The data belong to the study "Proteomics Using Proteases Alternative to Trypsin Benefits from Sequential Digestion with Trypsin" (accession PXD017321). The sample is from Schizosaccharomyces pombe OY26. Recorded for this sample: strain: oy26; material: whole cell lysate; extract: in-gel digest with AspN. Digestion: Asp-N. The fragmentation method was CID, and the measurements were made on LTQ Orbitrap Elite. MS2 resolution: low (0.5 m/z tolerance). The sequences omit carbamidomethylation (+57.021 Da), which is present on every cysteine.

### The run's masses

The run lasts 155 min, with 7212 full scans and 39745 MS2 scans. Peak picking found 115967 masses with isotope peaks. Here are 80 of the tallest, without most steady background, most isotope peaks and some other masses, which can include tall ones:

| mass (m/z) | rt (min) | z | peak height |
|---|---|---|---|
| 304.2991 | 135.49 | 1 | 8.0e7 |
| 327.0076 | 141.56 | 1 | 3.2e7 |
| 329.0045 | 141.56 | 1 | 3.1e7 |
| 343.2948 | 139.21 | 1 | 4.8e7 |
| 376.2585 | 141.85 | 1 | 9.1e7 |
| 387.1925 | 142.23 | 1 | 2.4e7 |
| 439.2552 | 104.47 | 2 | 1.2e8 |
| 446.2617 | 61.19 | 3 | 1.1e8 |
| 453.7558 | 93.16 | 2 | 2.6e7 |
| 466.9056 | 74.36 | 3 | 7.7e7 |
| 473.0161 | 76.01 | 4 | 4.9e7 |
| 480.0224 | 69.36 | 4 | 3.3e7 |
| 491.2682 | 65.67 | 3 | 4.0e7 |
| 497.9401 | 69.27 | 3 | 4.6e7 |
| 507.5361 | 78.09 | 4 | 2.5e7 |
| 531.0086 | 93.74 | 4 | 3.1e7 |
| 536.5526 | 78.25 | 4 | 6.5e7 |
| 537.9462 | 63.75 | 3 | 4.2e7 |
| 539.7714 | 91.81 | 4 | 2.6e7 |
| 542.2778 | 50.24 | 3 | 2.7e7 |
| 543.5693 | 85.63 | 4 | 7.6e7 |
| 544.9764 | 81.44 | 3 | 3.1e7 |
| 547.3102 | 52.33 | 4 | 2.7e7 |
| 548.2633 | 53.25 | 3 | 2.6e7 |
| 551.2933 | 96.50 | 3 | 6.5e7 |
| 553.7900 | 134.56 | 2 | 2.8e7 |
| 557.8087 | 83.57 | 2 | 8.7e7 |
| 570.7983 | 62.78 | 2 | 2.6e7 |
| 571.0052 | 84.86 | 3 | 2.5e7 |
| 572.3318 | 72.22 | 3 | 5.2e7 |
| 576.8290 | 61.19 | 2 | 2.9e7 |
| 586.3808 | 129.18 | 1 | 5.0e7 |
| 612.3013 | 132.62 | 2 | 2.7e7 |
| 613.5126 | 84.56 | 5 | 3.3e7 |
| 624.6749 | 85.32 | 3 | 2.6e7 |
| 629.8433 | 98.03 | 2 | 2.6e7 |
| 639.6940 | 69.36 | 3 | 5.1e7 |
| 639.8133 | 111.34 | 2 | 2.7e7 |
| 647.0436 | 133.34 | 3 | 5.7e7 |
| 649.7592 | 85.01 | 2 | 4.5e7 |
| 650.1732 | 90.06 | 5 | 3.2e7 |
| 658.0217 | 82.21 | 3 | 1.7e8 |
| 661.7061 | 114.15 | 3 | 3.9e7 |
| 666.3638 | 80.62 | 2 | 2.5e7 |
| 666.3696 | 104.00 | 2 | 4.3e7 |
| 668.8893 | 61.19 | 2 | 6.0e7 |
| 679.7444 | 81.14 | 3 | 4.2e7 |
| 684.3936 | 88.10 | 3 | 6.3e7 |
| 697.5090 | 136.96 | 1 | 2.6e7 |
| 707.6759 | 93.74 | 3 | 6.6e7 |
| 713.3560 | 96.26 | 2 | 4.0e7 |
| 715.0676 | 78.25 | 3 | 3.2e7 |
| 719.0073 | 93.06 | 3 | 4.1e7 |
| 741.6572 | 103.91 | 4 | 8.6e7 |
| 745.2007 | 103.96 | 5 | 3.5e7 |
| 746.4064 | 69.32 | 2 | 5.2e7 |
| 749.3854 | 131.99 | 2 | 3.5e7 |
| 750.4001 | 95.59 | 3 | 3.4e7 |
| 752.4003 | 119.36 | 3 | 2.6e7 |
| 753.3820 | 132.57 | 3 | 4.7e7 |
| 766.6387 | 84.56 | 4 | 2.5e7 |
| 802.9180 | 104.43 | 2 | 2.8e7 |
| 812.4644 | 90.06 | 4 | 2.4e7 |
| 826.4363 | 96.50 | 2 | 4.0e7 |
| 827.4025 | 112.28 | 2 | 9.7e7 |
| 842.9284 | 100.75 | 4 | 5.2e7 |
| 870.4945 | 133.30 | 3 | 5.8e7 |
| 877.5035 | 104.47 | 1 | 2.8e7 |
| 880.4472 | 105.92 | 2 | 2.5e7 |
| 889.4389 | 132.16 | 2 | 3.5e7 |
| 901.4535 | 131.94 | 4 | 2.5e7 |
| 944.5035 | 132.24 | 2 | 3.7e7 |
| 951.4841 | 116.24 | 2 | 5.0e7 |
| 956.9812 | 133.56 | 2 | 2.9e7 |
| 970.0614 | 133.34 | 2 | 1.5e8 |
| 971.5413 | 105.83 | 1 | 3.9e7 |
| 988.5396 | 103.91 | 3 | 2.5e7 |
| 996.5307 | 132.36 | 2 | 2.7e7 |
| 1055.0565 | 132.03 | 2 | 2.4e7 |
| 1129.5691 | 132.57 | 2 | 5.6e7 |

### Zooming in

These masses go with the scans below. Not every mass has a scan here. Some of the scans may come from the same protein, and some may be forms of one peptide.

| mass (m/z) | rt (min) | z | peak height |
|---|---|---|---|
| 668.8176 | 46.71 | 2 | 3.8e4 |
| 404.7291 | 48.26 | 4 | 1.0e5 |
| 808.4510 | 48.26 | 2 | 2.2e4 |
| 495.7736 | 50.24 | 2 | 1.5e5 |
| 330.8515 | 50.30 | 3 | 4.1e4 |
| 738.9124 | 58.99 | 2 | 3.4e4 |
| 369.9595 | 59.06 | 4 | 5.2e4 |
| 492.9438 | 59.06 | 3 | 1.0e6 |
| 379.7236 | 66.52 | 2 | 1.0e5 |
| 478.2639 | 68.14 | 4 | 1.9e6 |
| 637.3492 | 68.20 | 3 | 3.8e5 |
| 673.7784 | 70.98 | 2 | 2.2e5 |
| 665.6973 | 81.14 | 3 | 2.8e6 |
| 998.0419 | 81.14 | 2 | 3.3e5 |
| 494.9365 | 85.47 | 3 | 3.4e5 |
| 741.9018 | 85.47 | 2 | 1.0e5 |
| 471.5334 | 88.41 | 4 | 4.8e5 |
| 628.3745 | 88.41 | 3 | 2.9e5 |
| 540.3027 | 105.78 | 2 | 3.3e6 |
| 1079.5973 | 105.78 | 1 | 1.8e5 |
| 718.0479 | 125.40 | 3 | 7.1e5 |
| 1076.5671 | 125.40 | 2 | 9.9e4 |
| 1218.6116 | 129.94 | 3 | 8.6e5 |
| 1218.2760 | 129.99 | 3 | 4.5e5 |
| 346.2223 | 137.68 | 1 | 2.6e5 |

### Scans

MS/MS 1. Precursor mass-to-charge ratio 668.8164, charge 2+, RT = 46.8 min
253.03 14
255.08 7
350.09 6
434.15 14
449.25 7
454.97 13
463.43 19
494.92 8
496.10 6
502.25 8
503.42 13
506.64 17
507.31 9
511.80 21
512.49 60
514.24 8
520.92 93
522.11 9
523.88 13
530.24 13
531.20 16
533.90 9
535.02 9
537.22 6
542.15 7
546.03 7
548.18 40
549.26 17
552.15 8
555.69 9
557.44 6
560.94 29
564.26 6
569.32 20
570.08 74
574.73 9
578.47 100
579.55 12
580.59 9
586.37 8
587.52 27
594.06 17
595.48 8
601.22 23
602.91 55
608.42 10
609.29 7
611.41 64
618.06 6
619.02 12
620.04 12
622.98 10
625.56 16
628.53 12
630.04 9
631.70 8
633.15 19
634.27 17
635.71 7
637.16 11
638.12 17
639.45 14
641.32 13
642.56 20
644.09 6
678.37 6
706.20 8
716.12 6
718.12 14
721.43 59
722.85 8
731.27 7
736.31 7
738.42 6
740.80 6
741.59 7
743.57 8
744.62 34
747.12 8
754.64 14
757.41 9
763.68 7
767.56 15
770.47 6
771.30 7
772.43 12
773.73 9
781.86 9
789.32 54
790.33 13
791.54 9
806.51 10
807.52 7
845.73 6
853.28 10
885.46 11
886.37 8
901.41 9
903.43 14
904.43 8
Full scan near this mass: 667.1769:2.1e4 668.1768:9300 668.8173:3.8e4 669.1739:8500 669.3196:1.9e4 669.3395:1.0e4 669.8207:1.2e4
Match: DRFEIKNHDY (confidence 75%) / something else (confidence 25%)
Protein: Inosine triphosphate pyrophosphatase (SPCC830.10, Q9UU89), if the peptide is right
Ions assigned: {"y3": 434.15, "y6": 789.32, "y9^2": 611.41, "b7": 903.43, "b8^2": 520.92, "b9^2": 578.47, "b2-NH3": 255.08, "b7-H2O": 885.46, "b4-H2O or y4-H2O": 530.24, "b4-NH3 or y4-NH3": 531.20, "y4 or b4": 548.18, "y6 isotope": 790.33, "b7 isotope": 904.43}

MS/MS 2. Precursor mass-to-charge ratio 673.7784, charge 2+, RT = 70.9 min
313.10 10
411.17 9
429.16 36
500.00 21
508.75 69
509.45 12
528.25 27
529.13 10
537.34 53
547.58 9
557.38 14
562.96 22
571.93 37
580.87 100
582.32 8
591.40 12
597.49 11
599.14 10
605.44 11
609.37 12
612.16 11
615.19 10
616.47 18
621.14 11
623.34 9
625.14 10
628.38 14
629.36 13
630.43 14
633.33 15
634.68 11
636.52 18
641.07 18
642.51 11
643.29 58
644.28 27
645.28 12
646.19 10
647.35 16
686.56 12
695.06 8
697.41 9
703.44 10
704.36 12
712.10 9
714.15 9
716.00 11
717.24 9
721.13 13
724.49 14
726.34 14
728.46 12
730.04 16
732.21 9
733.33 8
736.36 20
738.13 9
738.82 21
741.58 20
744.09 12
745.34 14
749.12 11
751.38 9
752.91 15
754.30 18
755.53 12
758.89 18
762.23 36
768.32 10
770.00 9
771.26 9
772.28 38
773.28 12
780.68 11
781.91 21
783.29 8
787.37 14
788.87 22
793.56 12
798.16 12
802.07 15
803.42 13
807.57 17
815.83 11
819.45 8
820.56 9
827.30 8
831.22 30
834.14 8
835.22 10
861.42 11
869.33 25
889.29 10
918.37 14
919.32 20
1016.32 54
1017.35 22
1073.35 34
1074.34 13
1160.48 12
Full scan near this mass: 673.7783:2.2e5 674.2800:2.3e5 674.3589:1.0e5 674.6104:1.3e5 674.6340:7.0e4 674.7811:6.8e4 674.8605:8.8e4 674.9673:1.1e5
Match: DASGPFEDVGHSE (confidence 99%)
Protein: Probable cytochrome b5 2 (oca8, Q9USM6)
Ions assigned: {"y4": 429.16, "y5": 528.25, "y6": 643.29, "y7": 772.28, "y8": 919.32, "y9": 1016.32, "y9^2": 508.75, "y10": 1073.35, "y10^2": 537.34, "y11": 1160.48, "y11^2": 580.87, "b9": 918.37, "y7-H2O": 754.30, "b4-H2O": 313.10, "y4-H2O or b5-NH3": 411.17, "y5 isotope": 529.13, "y6 isotope": 644.28, "y7 isotope": 773.28, "y9 isotope": 1017.35, "y10 isotope": 1074.34}

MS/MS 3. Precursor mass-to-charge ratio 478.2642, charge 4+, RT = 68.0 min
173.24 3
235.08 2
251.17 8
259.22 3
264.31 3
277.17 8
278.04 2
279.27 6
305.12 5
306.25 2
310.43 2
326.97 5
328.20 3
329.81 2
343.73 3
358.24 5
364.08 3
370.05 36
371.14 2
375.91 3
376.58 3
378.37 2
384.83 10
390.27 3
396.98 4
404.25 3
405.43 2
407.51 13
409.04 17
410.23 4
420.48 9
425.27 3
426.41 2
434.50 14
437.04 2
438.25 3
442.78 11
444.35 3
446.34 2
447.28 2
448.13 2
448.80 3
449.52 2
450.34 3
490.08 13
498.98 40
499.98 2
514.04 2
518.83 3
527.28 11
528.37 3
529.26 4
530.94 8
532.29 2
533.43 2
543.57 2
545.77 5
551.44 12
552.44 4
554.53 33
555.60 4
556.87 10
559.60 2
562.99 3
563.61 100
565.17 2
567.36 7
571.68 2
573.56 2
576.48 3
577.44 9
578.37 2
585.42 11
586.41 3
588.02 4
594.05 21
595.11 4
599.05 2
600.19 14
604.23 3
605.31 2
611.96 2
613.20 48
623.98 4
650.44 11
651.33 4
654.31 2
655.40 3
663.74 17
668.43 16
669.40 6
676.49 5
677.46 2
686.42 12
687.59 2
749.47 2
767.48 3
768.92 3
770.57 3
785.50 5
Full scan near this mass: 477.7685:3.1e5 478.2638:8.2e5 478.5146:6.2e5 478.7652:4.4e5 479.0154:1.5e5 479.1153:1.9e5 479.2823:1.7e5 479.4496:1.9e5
Match: [Acetyl]-AEKTITVEEVLKHNTR (confidence 99%)
Protein: Probable cytochrome b5 2 (oca8, Q9USM6)
Ions assigned: {"y3": 390.27, "y4": 527.28, "y5": 655.40, "y7^2": 434.50, "y8^2": 498.98, "y9^2": 563.61, "y10^2": 613.20, "y10^3": 409.04, "y11^2": 663.74, "y11^3": 442.78, "y14^3": 556.87, "b5": 585.42, "b6": 686.42, "b7": 785.50, "y9-H2O^2": 554.53, "b6-H2O": 668.43, "y4 isotope": 528.37, "b5 isotope": 586.41, "b6 isotope": 687.59}

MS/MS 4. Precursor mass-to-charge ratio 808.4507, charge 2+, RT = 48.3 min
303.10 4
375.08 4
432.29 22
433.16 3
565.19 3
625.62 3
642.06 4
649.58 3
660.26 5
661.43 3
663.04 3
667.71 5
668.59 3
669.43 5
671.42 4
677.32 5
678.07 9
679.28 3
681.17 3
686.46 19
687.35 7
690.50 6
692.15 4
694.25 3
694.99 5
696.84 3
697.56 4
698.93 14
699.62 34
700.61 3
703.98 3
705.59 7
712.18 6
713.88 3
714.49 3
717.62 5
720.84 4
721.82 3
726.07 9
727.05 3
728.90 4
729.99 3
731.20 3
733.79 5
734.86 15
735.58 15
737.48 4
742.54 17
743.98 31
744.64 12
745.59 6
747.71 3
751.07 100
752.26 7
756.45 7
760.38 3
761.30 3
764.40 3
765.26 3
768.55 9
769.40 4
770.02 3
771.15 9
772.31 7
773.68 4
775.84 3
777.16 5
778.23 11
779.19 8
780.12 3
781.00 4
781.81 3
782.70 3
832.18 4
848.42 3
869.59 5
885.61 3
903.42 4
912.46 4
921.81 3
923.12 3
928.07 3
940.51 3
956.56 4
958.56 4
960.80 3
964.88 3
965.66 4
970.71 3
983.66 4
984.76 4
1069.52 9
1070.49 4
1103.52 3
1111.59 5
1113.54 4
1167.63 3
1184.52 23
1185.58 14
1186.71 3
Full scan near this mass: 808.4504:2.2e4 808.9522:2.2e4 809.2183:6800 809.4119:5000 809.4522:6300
Match: DAMGIKALRVEKRE (confidence 99%)
Protein: Acetolactate synthase, mitochondrial (ilv1, P36620)
Ions assigned: {"y3": 432.29, "y5": 660.26, "y13^2": 751.07, "b4": 375.08, "b9": 956.56, "b11": 1184.52, "b13^2": 734.86, "b7-H2O": 669.43, "b11-NH3": 1167.63, "y3 isotope": 433.16, "b11 isotope": 1185.58}

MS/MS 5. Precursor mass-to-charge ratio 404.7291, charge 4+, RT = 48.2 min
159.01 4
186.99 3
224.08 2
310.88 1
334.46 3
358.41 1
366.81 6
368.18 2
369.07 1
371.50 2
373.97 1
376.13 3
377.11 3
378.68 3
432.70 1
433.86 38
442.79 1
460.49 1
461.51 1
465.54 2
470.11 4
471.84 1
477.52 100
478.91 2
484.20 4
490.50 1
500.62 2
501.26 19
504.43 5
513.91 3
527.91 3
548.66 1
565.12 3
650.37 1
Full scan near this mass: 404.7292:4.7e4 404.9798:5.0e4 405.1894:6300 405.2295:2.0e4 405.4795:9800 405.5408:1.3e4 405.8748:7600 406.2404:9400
Match: DAMGIKALRVEKRE (confidence 99%)
Protein: Acetolactate synthase, mitochondrial (ilv1, P36620)
Ions assigned: {"y7^2": 465.54, "y9^2": 565.12, "y11^3": 433.86, "y12^3": 477.52, "b2": 186.99, "b9^2": 478.91, "a2": 159.01, "y8^2 or y13^3": 501.26}

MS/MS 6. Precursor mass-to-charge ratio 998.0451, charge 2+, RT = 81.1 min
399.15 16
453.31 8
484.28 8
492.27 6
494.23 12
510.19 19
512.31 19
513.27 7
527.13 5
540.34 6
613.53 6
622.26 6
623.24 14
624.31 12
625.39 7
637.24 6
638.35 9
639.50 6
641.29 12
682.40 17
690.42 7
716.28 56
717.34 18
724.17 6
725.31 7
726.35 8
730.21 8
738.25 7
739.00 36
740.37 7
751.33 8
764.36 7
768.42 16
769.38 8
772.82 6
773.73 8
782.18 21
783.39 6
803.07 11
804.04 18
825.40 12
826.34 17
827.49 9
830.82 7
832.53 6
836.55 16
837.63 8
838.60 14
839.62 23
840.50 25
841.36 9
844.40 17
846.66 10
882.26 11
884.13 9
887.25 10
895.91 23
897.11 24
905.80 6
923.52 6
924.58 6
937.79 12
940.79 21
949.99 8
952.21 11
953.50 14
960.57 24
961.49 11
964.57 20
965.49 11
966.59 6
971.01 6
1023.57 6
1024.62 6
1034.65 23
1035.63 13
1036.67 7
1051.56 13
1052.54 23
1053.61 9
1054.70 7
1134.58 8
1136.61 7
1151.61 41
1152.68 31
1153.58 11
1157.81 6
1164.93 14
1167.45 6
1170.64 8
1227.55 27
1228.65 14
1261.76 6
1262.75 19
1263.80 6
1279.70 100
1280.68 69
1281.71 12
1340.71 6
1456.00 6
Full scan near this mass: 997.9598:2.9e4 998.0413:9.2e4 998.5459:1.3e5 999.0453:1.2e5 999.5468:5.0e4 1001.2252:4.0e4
Match: DISPKNIGKVVQPTEAIEG (confidence 99%)
Protein: Acetolactate synthase, mitochondrial (ilv1, P36620)
Ions assigned: {"y7": 716.28, "y8": 844.40, "y11": 1170.64, "y12": 1227.55, "y13": 1340.71, "y16^2": 840.50, "y17^2": 884.13, "b7": 768.42, "b8": 825.40, "b9": 953.50, "b10": 1052.54, "b11": 1151.61, "b12": 1279.70, "b15^2": 804.04, "y8-H2O": 826.34, "b6-H2O": 637.24, "b6-NH3": 638.35, "b7-NH3": 751.33, "b11-NH3": 1134.58, "b12-H2O": 1261.76, "b12-NH3": 1262.75, "a7": 740.37, "y7 isotope": 717.34, "b7 isotope": 769.38, "y8-H2O isotope": 827.49, "b10 isotope": 1053.61, "b11 isotope": 1152.68, "y12 isotope": 1228.65, "b12-NH3 isotope": 1263.80, "b12 isotope": 1280.68}

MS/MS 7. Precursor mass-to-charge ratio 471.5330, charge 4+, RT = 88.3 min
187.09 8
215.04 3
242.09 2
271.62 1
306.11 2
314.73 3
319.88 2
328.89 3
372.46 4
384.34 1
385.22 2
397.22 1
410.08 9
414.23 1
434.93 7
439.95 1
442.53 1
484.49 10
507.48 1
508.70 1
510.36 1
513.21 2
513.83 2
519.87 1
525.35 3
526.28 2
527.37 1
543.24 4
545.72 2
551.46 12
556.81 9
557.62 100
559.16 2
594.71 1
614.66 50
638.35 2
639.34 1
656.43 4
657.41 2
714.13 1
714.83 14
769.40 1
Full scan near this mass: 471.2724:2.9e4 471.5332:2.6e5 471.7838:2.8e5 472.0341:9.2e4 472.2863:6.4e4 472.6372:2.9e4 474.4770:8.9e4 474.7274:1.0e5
Match: TILQSILFVTGNKHKLA (confidence 99%)
Protein: Inosine triphosphate pyrophosphatase (SPCC830.10, Q9UU89)
Ions assigned: {"y8^2": 434.93, "y9^2": 484.49, "y10^2": 557.62, "y10^3": 372.46, "y11^2": 614.66, "y11^3": 410.08, "y13^2": 714.83, "b2": 215.04, "b5": 543.24, "b6": 656.43, "b5-H2O": 525.35, "a2": 187.09, "y15-NH3^3 or y15-H2O^3": 551.46, "b6 isotope": 657.41}

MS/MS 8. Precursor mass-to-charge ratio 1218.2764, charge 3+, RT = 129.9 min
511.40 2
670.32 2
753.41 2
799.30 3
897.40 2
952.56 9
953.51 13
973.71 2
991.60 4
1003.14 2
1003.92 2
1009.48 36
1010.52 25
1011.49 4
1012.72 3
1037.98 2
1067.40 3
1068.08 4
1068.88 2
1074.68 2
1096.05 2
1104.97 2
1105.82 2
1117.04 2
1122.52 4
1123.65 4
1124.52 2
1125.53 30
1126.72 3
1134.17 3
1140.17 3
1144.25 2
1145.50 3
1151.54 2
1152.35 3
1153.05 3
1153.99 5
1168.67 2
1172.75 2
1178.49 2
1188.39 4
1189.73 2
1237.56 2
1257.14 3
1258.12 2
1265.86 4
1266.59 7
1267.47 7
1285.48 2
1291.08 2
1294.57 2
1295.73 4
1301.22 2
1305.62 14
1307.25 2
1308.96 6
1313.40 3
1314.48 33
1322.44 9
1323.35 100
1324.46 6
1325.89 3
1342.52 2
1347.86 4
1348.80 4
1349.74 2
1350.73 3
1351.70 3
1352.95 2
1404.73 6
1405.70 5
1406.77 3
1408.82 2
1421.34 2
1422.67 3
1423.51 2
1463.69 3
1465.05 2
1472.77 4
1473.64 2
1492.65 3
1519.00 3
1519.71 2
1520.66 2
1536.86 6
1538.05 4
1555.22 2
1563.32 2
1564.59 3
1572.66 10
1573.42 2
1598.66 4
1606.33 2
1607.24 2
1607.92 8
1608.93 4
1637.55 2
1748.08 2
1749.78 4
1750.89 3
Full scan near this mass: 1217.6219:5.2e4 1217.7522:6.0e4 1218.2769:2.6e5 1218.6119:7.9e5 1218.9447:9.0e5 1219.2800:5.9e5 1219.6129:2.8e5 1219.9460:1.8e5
Match: DAQELLEKFYIGNLLRTEDGPQLPTTGAAAGGSGY (confidence 99%)
Protein: Probable cytochrome b5 2 (oca8, Q9USM6)
Ions assigned: {"y6": 511.40, "y12": 1009.48, "y13": 1122.52, "y15": 1347.86, "y16": 1404.73, "y17": 1519.71, "y19": 1749.78, "y20^2": 953.51, "y23^2": 1123.65, "b6": 670.32, "b7": 799.30, "b11": 1350.73, "b19^2": 1125.53, "b23^2": 1322.44, "b16^2 or y28^3": 952.56, "y12 isotope": 1010.52, "y15 isotope": 1348.80, "b11 isotope": 1351.70, "y16 isotope": 1405.70, "y17 isotope": 1520.66, "y19 isotope": 1750.89}

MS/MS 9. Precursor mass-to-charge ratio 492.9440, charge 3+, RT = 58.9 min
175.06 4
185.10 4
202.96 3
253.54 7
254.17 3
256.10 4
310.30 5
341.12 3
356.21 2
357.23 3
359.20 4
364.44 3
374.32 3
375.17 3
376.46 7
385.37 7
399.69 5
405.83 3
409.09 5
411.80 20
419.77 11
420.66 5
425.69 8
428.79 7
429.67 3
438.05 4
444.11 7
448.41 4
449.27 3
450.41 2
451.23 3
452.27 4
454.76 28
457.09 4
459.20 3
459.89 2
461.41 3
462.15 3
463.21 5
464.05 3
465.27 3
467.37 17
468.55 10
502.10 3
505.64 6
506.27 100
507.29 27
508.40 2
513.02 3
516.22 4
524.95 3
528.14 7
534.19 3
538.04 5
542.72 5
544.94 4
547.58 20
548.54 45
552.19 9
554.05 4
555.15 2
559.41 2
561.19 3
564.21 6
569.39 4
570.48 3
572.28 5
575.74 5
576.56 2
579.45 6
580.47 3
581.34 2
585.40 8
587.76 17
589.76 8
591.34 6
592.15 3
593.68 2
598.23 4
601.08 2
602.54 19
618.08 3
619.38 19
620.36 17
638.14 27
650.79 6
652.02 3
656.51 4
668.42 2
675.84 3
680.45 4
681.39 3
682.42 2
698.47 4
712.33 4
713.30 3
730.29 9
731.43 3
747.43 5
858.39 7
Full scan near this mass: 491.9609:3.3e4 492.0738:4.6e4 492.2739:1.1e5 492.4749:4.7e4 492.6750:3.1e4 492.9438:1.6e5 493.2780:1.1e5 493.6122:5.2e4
Match: DSATKNIKIPSRF (confidence 99%)
Protein: Acetolactate synthase, mitochondrial (ilv1, P36620)
Ions assigned: {"y4": 506.27, "y5": 619.38, "y6": 747.43, "y9^2": 552.19, "y10^2": 602.54, "y11^2": 638.14, "y12^3": 454.76, "b2": 202.96, "b4": 375.17, "b7": 730.29, "b8": 858.39, "y4 isotope": 507.29, "b7 isotope": 731.43}

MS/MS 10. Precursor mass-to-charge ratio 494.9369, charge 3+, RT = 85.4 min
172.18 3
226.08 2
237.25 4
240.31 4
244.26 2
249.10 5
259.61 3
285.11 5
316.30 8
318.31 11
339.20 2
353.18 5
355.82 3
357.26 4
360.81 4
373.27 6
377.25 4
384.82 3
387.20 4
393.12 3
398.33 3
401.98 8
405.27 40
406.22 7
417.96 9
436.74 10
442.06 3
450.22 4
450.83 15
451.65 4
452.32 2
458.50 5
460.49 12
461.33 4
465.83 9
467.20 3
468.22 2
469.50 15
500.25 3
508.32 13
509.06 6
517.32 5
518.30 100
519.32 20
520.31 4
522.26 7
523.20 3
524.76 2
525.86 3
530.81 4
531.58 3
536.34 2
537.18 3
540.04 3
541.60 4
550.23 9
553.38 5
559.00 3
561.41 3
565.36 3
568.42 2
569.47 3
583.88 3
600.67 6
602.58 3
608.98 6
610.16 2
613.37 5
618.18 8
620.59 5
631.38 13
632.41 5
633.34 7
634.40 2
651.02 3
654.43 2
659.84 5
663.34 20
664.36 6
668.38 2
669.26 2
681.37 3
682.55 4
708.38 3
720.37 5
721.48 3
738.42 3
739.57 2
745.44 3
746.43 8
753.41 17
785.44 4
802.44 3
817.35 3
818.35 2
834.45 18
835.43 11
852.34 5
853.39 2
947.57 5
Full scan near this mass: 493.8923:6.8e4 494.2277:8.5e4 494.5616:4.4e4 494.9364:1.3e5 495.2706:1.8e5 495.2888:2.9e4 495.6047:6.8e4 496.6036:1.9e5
Match: EKFYIGNLLRTE (confidence 99%)
Protein: Probable cytochrome b5 2 (oca8, Q9USM6)
Ions assigned: {"y2": 249.10, "y4": 518.30, "y5": 631.38, "y5^2": 316.30, "y6": 745.44, "y7": 802.44, "b4": 568.42, "b5": 681.37, "b6": 738.42, "b4-H2O": 550.23, "b5-H2O": 663.34, "b7-H2O": 834.45, "b7-H2O^2": 417.96, "y3 or b3": 405.27, "y4 isotope": 519.32, "y5 isotope": 632.41, "b7-H2O isotope": 835.43}

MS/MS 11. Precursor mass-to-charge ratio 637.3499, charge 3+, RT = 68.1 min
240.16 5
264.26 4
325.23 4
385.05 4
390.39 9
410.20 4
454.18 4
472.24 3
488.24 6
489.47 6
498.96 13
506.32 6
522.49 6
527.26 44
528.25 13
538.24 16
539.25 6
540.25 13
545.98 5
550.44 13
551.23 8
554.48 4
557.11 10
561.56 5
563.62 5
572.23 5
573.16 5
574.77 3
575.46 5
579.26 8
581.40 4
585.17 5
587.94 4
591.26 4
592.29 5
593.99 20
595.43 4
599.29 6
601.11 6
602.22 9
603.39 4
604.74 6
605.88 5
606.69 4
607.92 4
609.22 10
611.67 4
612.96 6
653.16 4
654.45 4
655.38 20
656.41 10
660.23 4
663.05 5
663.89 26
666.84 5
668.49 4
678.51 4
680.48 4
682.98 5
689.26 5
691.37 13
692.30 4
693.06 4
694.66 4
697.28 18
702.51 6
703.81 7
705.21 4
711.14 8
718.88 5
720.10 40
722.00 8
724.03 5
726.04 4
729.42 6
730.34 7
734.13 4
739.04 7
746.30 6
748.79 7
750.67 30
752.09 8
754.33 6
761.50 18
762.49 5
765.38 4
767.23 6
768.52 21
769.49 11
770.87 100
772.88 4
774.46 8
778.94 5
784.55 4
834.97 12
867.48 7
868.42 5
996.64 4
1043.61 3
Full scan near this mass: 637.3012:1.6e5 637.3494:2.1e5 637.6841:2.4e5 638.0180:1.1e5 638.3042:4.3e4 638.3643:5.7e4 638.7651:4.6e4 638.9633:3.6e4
Same neutral mass as scan 3, in a different charge state and at about the same time. Shared peaks include scan 3's y3, y4, y5 and y8^2.
Match: [Acetyl]-AEKTITVEEVLKHNTR (confidence 99%)
Protein: Probable cytochrome b5 2 (oca8, Q9USM6)
Ions assigned: {"y3": 390.39, "y4": 527.26, "y5": 655.38, "y6": 768.52, "y7": 867.48, "y8": 996.64, "y8^2": 498.96, "y12^2": 720.10, "y13^2": 770.87, "y14^2": 834.97, "b4": 472.24, "b9": 1043.61, "y12-H2O^2": 711.14, "y4 isotope": 528.25, "y5 isotope": 656.41, "y6 isotope": 769.49}

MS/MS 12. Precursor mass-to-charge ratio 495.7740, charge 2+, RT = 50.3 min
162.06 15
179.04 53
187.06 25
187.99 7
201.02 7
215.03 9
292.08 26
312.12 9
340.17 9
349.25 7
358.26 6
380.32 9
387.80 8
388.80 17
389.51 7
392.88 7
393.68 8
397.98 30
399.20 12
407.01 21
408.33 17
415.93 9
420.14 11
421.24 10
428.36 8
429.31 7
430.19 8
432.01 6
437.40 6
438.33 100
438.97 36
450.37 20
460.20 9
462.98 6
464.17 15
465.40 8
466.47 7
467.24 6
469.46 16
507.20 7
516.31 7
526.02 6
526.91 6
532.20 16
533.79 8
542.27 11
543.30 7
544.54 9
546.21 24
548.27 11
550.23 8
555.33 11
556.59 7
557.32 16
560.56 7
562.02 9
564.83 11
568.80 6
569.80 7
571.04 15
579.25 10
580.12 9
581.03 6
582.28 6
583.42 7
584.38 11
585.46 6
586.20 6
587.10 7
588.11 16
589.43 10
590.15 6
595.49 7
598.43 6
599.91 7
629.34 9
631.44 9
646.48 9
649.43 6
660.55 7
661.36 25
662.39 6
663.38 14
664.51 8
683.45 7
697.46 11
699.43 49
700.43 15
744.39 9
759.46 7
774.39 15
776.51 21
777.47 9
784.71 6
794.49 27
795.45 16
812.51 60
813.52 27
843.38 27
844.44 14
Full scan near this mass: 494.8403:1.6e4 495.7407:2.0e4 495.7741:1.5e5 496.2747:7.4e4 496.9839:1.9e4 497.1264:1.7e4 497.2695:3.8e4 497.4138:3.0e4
Match: DVLRSKLC (confidence 99%)
Protein: Protein phosphatase PP2A regulatory subunit B (pab1, Q12702)
Ions assigned: {"y1": 179.04, "y2": 292.08, "y3": 420.14, "y4": 507.20, "y5": 663.38, "y6": 776.51, "y6^2": 388.80, "y7^2": 438.33, "b2": 215.03, "b6": 699.43, "b7": 812.51, "y6-NH3": 759.46, "b7-H2O": 794.49, "a2": 187.06, "y5 isotope": 664.51, "b6 isotope": 700.43, "y6 isotope": 777.47, "b7 isotope": 813.52}

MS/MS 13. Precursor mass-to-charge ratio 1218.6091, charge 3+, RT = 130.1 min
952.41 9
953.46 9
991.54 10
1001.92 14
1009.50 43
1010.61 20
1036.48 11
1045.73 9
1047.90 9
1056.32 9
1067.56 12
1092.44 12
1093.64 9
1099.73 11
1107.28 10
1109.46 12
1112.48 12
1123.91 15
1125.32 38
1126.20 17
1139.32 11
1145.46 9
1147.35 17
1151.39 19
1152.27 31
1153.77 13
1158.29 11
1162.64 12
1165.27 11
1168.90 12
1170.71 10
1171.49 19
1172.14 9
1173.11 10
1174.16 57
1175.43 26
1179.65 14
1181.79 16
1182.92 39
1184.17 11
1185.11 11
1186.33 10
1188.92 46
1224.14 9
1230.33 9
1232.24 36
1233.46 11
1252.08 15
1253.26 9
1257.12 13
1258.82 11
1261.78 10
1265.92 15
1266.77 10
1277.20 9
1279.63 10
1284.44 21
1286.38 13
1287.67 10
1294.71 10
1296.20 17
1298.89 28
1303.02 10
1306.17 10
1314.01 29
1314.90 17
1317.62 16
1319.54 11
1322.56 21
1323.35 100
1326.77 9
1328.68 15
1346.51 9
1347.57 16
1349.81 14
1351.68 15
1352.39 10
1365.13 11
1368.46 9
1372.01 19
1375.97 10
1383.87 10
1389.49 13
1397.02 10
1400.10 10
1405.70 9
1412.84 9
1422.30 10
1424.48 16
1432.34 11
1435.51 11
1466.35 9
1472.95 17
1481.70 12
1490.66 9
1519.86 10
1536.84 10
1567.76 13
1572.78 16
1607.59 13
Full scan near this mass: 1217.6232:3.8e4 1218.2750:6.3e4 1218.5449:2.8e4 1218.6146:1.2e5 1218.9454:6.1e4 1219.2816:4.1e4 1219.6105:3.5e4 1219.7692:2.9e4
Match: DAQELLEKFYIGNLLRTEDGPQ[Deamidated]LPTTGAAAGGSGY (confidence 30%) / DAQELLEKFYIGNLLRTEDGPQLPTTGAAAGGSGY selected as M+1 (confidence 25%) / DAQ[Deamidated]ELLEKFYIGNLLRTEDGPQLPTTGAAAGGSGY (confidence 15%) / DAQELLEKFYIGN[Deamidated]LLRTEDGPQLPTTGAAAGGSGY (confidence 10%) / something else (confidence 20%)
Protein: Probable cytochrome b5 2 (oca8, Q9USM6), if the peptide is right
Ions assigned (best match): {"y12": 1009.50, "y16": 1405.70, "b19^2": 1125.32, "b20^2": 1153.77, "b23^2": 1323.35, "b25^2": 1422.30, "b26^2": 1472.95, "b28^2": 1536.84}

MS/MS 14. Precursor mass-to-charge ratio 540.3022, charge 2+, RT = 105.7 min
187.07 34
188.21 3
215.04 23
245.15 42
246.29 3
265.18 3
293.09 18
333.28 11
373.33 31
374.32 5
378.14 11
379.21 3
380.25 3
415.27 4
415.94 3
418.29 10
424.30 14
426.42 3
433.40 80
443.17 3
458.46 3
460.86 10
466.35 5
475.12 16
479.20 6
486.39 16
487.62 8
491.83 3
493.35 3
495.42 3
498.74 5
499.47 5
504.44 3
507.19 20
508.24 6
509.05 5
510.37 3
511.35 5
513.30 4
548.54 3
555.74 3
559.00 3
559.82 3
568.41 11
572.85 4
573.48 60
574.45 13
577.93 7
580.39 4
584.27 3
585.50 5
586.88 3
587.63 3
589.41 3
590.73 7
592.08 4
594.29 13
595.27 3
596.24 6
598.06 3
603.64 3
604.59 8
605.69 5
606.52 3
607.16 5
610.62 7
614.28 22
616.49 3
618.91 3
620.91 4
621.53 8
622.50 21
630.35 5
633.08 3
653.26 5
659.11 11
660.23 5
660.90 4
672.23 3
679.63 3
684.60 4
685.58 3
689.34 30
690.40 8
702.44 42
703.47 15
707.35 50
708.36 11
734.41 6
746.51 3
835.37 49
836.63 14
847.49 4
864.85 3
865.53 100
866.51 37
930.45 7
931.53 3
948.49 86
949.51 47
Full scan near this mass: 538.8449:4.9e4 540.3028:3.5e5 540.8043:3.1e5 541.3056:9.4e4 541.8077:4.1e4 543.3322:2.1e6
Match: DVYESLKLL (confidence 99%)
Protein: Acetolactate synthase, mitochondrial (ilv1, P36620)
Ions assigned: {"y2": 245.15, "y3": 373.33, "y4": 486.39, "y5": 573.48, "y6": 702.44, "y7": 865.53, "y7^2": 433.40, "b2": 215.04, "b3": 378.14, "b4": 507.19, "b5": 594.29, "b6": 707.35, "b7": 835.37, "b7^2": 418.29, "b8": 948.49, "y7-H2O": 847.49, "y7-H2O^2": 424.30, "b6-H2O": 689.34, "a2": 187.07, "y3 isotope": 374.32, "b3 isotope": 379.21, "b4 isotope": 508.24, "y5 isotope": 574.45, "b5 isotope": 595.27, "b6-H2O isotope": 690.40, "y6 isotope": 703.47, "b6 isotope": 708.36, "y7 isotope": 866.51, "b8 isotope": 949.51}

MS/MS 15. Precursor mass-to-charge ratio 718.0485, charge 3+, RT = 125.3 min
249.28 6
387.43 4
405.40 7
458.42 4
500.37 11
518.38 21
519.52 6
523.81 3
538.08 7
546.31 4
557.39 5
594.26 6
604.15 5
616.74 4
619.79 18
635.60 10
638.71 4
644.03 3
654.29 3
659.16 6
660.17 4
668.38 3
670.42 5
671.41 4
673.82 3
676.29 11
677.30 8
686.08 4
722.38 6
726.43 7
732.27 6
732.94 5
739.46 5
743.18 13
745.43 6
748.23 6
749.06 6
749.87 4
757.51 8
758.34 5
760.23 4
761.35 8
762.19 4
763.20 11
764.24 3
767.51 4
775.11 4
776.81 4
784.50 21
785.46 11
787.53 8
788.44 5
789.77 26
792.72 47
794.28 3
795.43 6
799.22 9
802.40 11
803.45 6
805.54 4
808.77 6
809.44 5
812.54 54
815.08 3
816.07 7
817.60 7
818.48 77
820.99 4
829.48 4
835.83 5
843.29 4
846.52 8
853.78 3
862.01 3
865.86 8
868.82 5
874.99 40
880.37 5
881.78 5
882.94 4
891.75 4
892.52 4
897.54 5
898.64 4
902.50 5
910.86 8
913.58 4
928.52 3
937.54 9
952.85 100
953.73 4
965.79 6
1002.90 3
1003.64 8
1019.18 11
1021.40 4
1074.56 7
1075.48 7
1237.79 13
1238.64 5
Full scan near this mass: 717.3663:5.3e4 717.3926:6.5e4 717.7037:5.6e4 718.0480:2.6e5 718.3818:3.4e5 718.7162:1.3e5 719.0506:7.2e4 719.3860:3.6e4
Compared with scan 10, the neutral mass is about 669.33 Da heavier. Shared peaks include scan 10's y2, y4, y6 and y7. Moved by the same mass: that scan's b4 to 1237.79 (b10 here).
Match: DAQELLEKFYIGNLLRTE (confidence 99%)
Protein: Probable cytochrome b5 2 (oca8, Q9USM6)
Ions assigned: {"y2": 249.28, "y4": 518.38, "y6": 745.43, "y7": 802.40, "y17^2": 1019.18, "b5": 557.39, "b6": 670.42, "b9": 1074.56, "b10": 1237.79, "b10^2": 619.79, "b11^2": 676.29, "b16^2": 952.85, "b16^3": 635.60, "y4-H2O": 500.37, "y7-H2O": 784.50, "y13-H2O^2 or y13-NH3^2": 789.77, "y4 isotope": 519.52, "y7-H2O isotope": 785.46, "y7 isotope": 803.45, "b10 isotope": 1238.64}

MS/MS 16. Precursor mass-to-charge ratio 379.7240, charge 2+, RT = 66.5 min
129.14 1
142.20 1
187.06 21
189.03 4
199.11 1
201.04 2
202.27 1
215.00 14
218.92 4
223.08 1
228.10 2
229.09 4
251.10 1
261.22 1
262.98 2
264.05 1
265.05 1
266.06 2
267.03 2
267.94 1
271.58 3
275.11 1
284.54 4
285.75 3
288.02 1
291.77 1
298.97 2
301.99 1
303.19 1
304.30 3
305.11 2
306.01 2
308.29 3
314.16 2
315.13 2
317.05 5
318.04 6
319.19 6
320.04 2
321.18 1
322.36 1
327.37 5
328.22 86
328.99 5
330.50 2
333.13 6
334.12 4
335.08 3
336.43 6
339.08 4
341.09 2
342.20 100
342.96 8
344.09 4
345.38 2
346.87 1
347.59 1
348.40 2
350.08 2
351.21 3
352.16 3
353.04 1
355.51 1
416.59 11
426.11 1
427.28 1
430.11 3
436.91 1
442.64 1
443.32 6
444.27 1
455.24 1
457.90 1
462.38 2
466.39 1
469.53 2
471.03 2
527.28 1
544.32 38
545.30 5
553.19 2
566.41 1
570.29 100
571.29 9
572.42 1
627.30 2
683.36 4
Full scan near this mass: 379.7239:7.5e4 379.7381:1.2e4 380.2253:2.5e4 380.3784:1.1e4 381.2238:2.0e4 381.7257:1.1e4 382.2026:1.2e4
Match: VDKNLIG (confidence 80%) / DVKNILG (confidence 10%)
Ions assigned (best match): {"y2": 189.03, "y5": 544.32, "b2": 215.00, "b5": 570.29, "b6": 683.36, "b6^2": 342.20, "a2": 187.06, "y5 isotope": 545.30, "b5 isotope": 571.29}

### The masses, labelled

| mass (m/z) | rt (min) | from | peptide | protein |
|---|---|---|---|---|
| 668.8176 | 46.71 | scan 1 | DRFEIKNHDY (uncertain) | SPCC830.10, if the peptide is right |
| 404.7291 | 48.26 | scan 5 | DAMGIKALRVEKRE | ilv1 |
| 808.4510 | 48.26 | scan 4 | DAMGIKALRVEKRE | ilv1 |
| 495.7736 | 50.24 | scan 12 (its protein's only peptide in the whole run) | DVLRSKLC | pab1 (rests on one peptide) |
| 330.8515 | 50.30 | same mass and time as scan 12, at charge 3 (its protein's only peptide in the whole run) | DVLRSKLC | pab1 (rests on one peptide) |
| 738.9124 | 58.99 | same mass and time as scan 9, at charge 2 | DSATKNIKIPSRF | ilv1 |
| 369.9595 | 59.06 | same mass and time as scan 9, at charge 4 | DSATKNIKIPSRF | ilv1 |
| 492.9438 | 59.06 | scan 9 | DSATKNIKIPSRF | ilv1 |
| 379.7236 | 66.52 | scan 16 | VDKNLIG (uncertain) | - |
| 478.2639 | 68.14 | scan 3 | [Acetyl]-AEKTITVEEVLKHNTR | oca8 |
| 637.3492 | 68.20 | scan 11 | [Acetyl]-AEKTITVEEVLKHNTR | oca8 |
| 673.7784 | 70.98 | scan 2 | DASGPFEDVGHSE | oca8 |
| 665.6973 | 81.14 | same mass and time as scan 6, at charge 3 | DISPKNIGKVVQPTEAIEG | ilv1 |
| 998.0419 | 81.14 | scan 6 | DISPKNIGKVVQPTEAIEG | ilv1 |
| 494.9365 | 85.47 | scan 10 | EKFYIGNLLRTE | oca8 |
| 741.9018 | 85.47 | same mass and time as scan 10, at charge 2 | EKFYIGNLLRTE | oca8 |
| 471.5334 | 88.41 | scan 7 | TILQSILFVTGNKHKLA | SPCC830.10 |
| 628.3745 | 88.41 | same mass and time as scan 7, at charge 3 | TILQSILFVTGNKHKLA | SPCC830.10 |
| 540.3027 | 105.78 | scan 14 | DVYESLKLL | ilv1 |
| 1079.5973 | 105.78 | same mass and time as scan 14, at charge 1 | DVYESLKLL | ilv1 |
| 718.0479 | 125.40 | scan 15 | DAQELLEKFYIGNLLRTE | oca8 |
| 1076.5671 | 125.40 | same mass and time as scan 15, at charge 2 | DAQELLEKFYIGNLLRTE | oca8 |
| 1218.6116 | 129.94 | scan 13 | DAQELLEKFYIGNLLRTEDGPQ[Deamidated]LPTTGAAAGGSGY (only a guess) | oca8, if the peptide is right |
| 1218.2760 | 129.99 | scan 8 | DAQELLEKFYIGNLLRTEDGPQLPTTGAAAGGSGY | oca8 |
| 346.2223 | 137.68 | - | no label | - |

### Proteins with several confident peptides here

- Scans 2, 3, 8, 10, 11 and 15: 5 peptides of Probable cytochrome b5 2 (oca8, Q9USM6). These scans cover residues 2-17 and 52-99 of its 129 residues. Scan 13 may belong here too.
- Scans 4, 5, 6, 9 and 14: 4 peptides of Acetolactate synthase, mitochondrial (ilv1, P36620). These scans cover residues 403-443 and 608-621 of its 669 residues.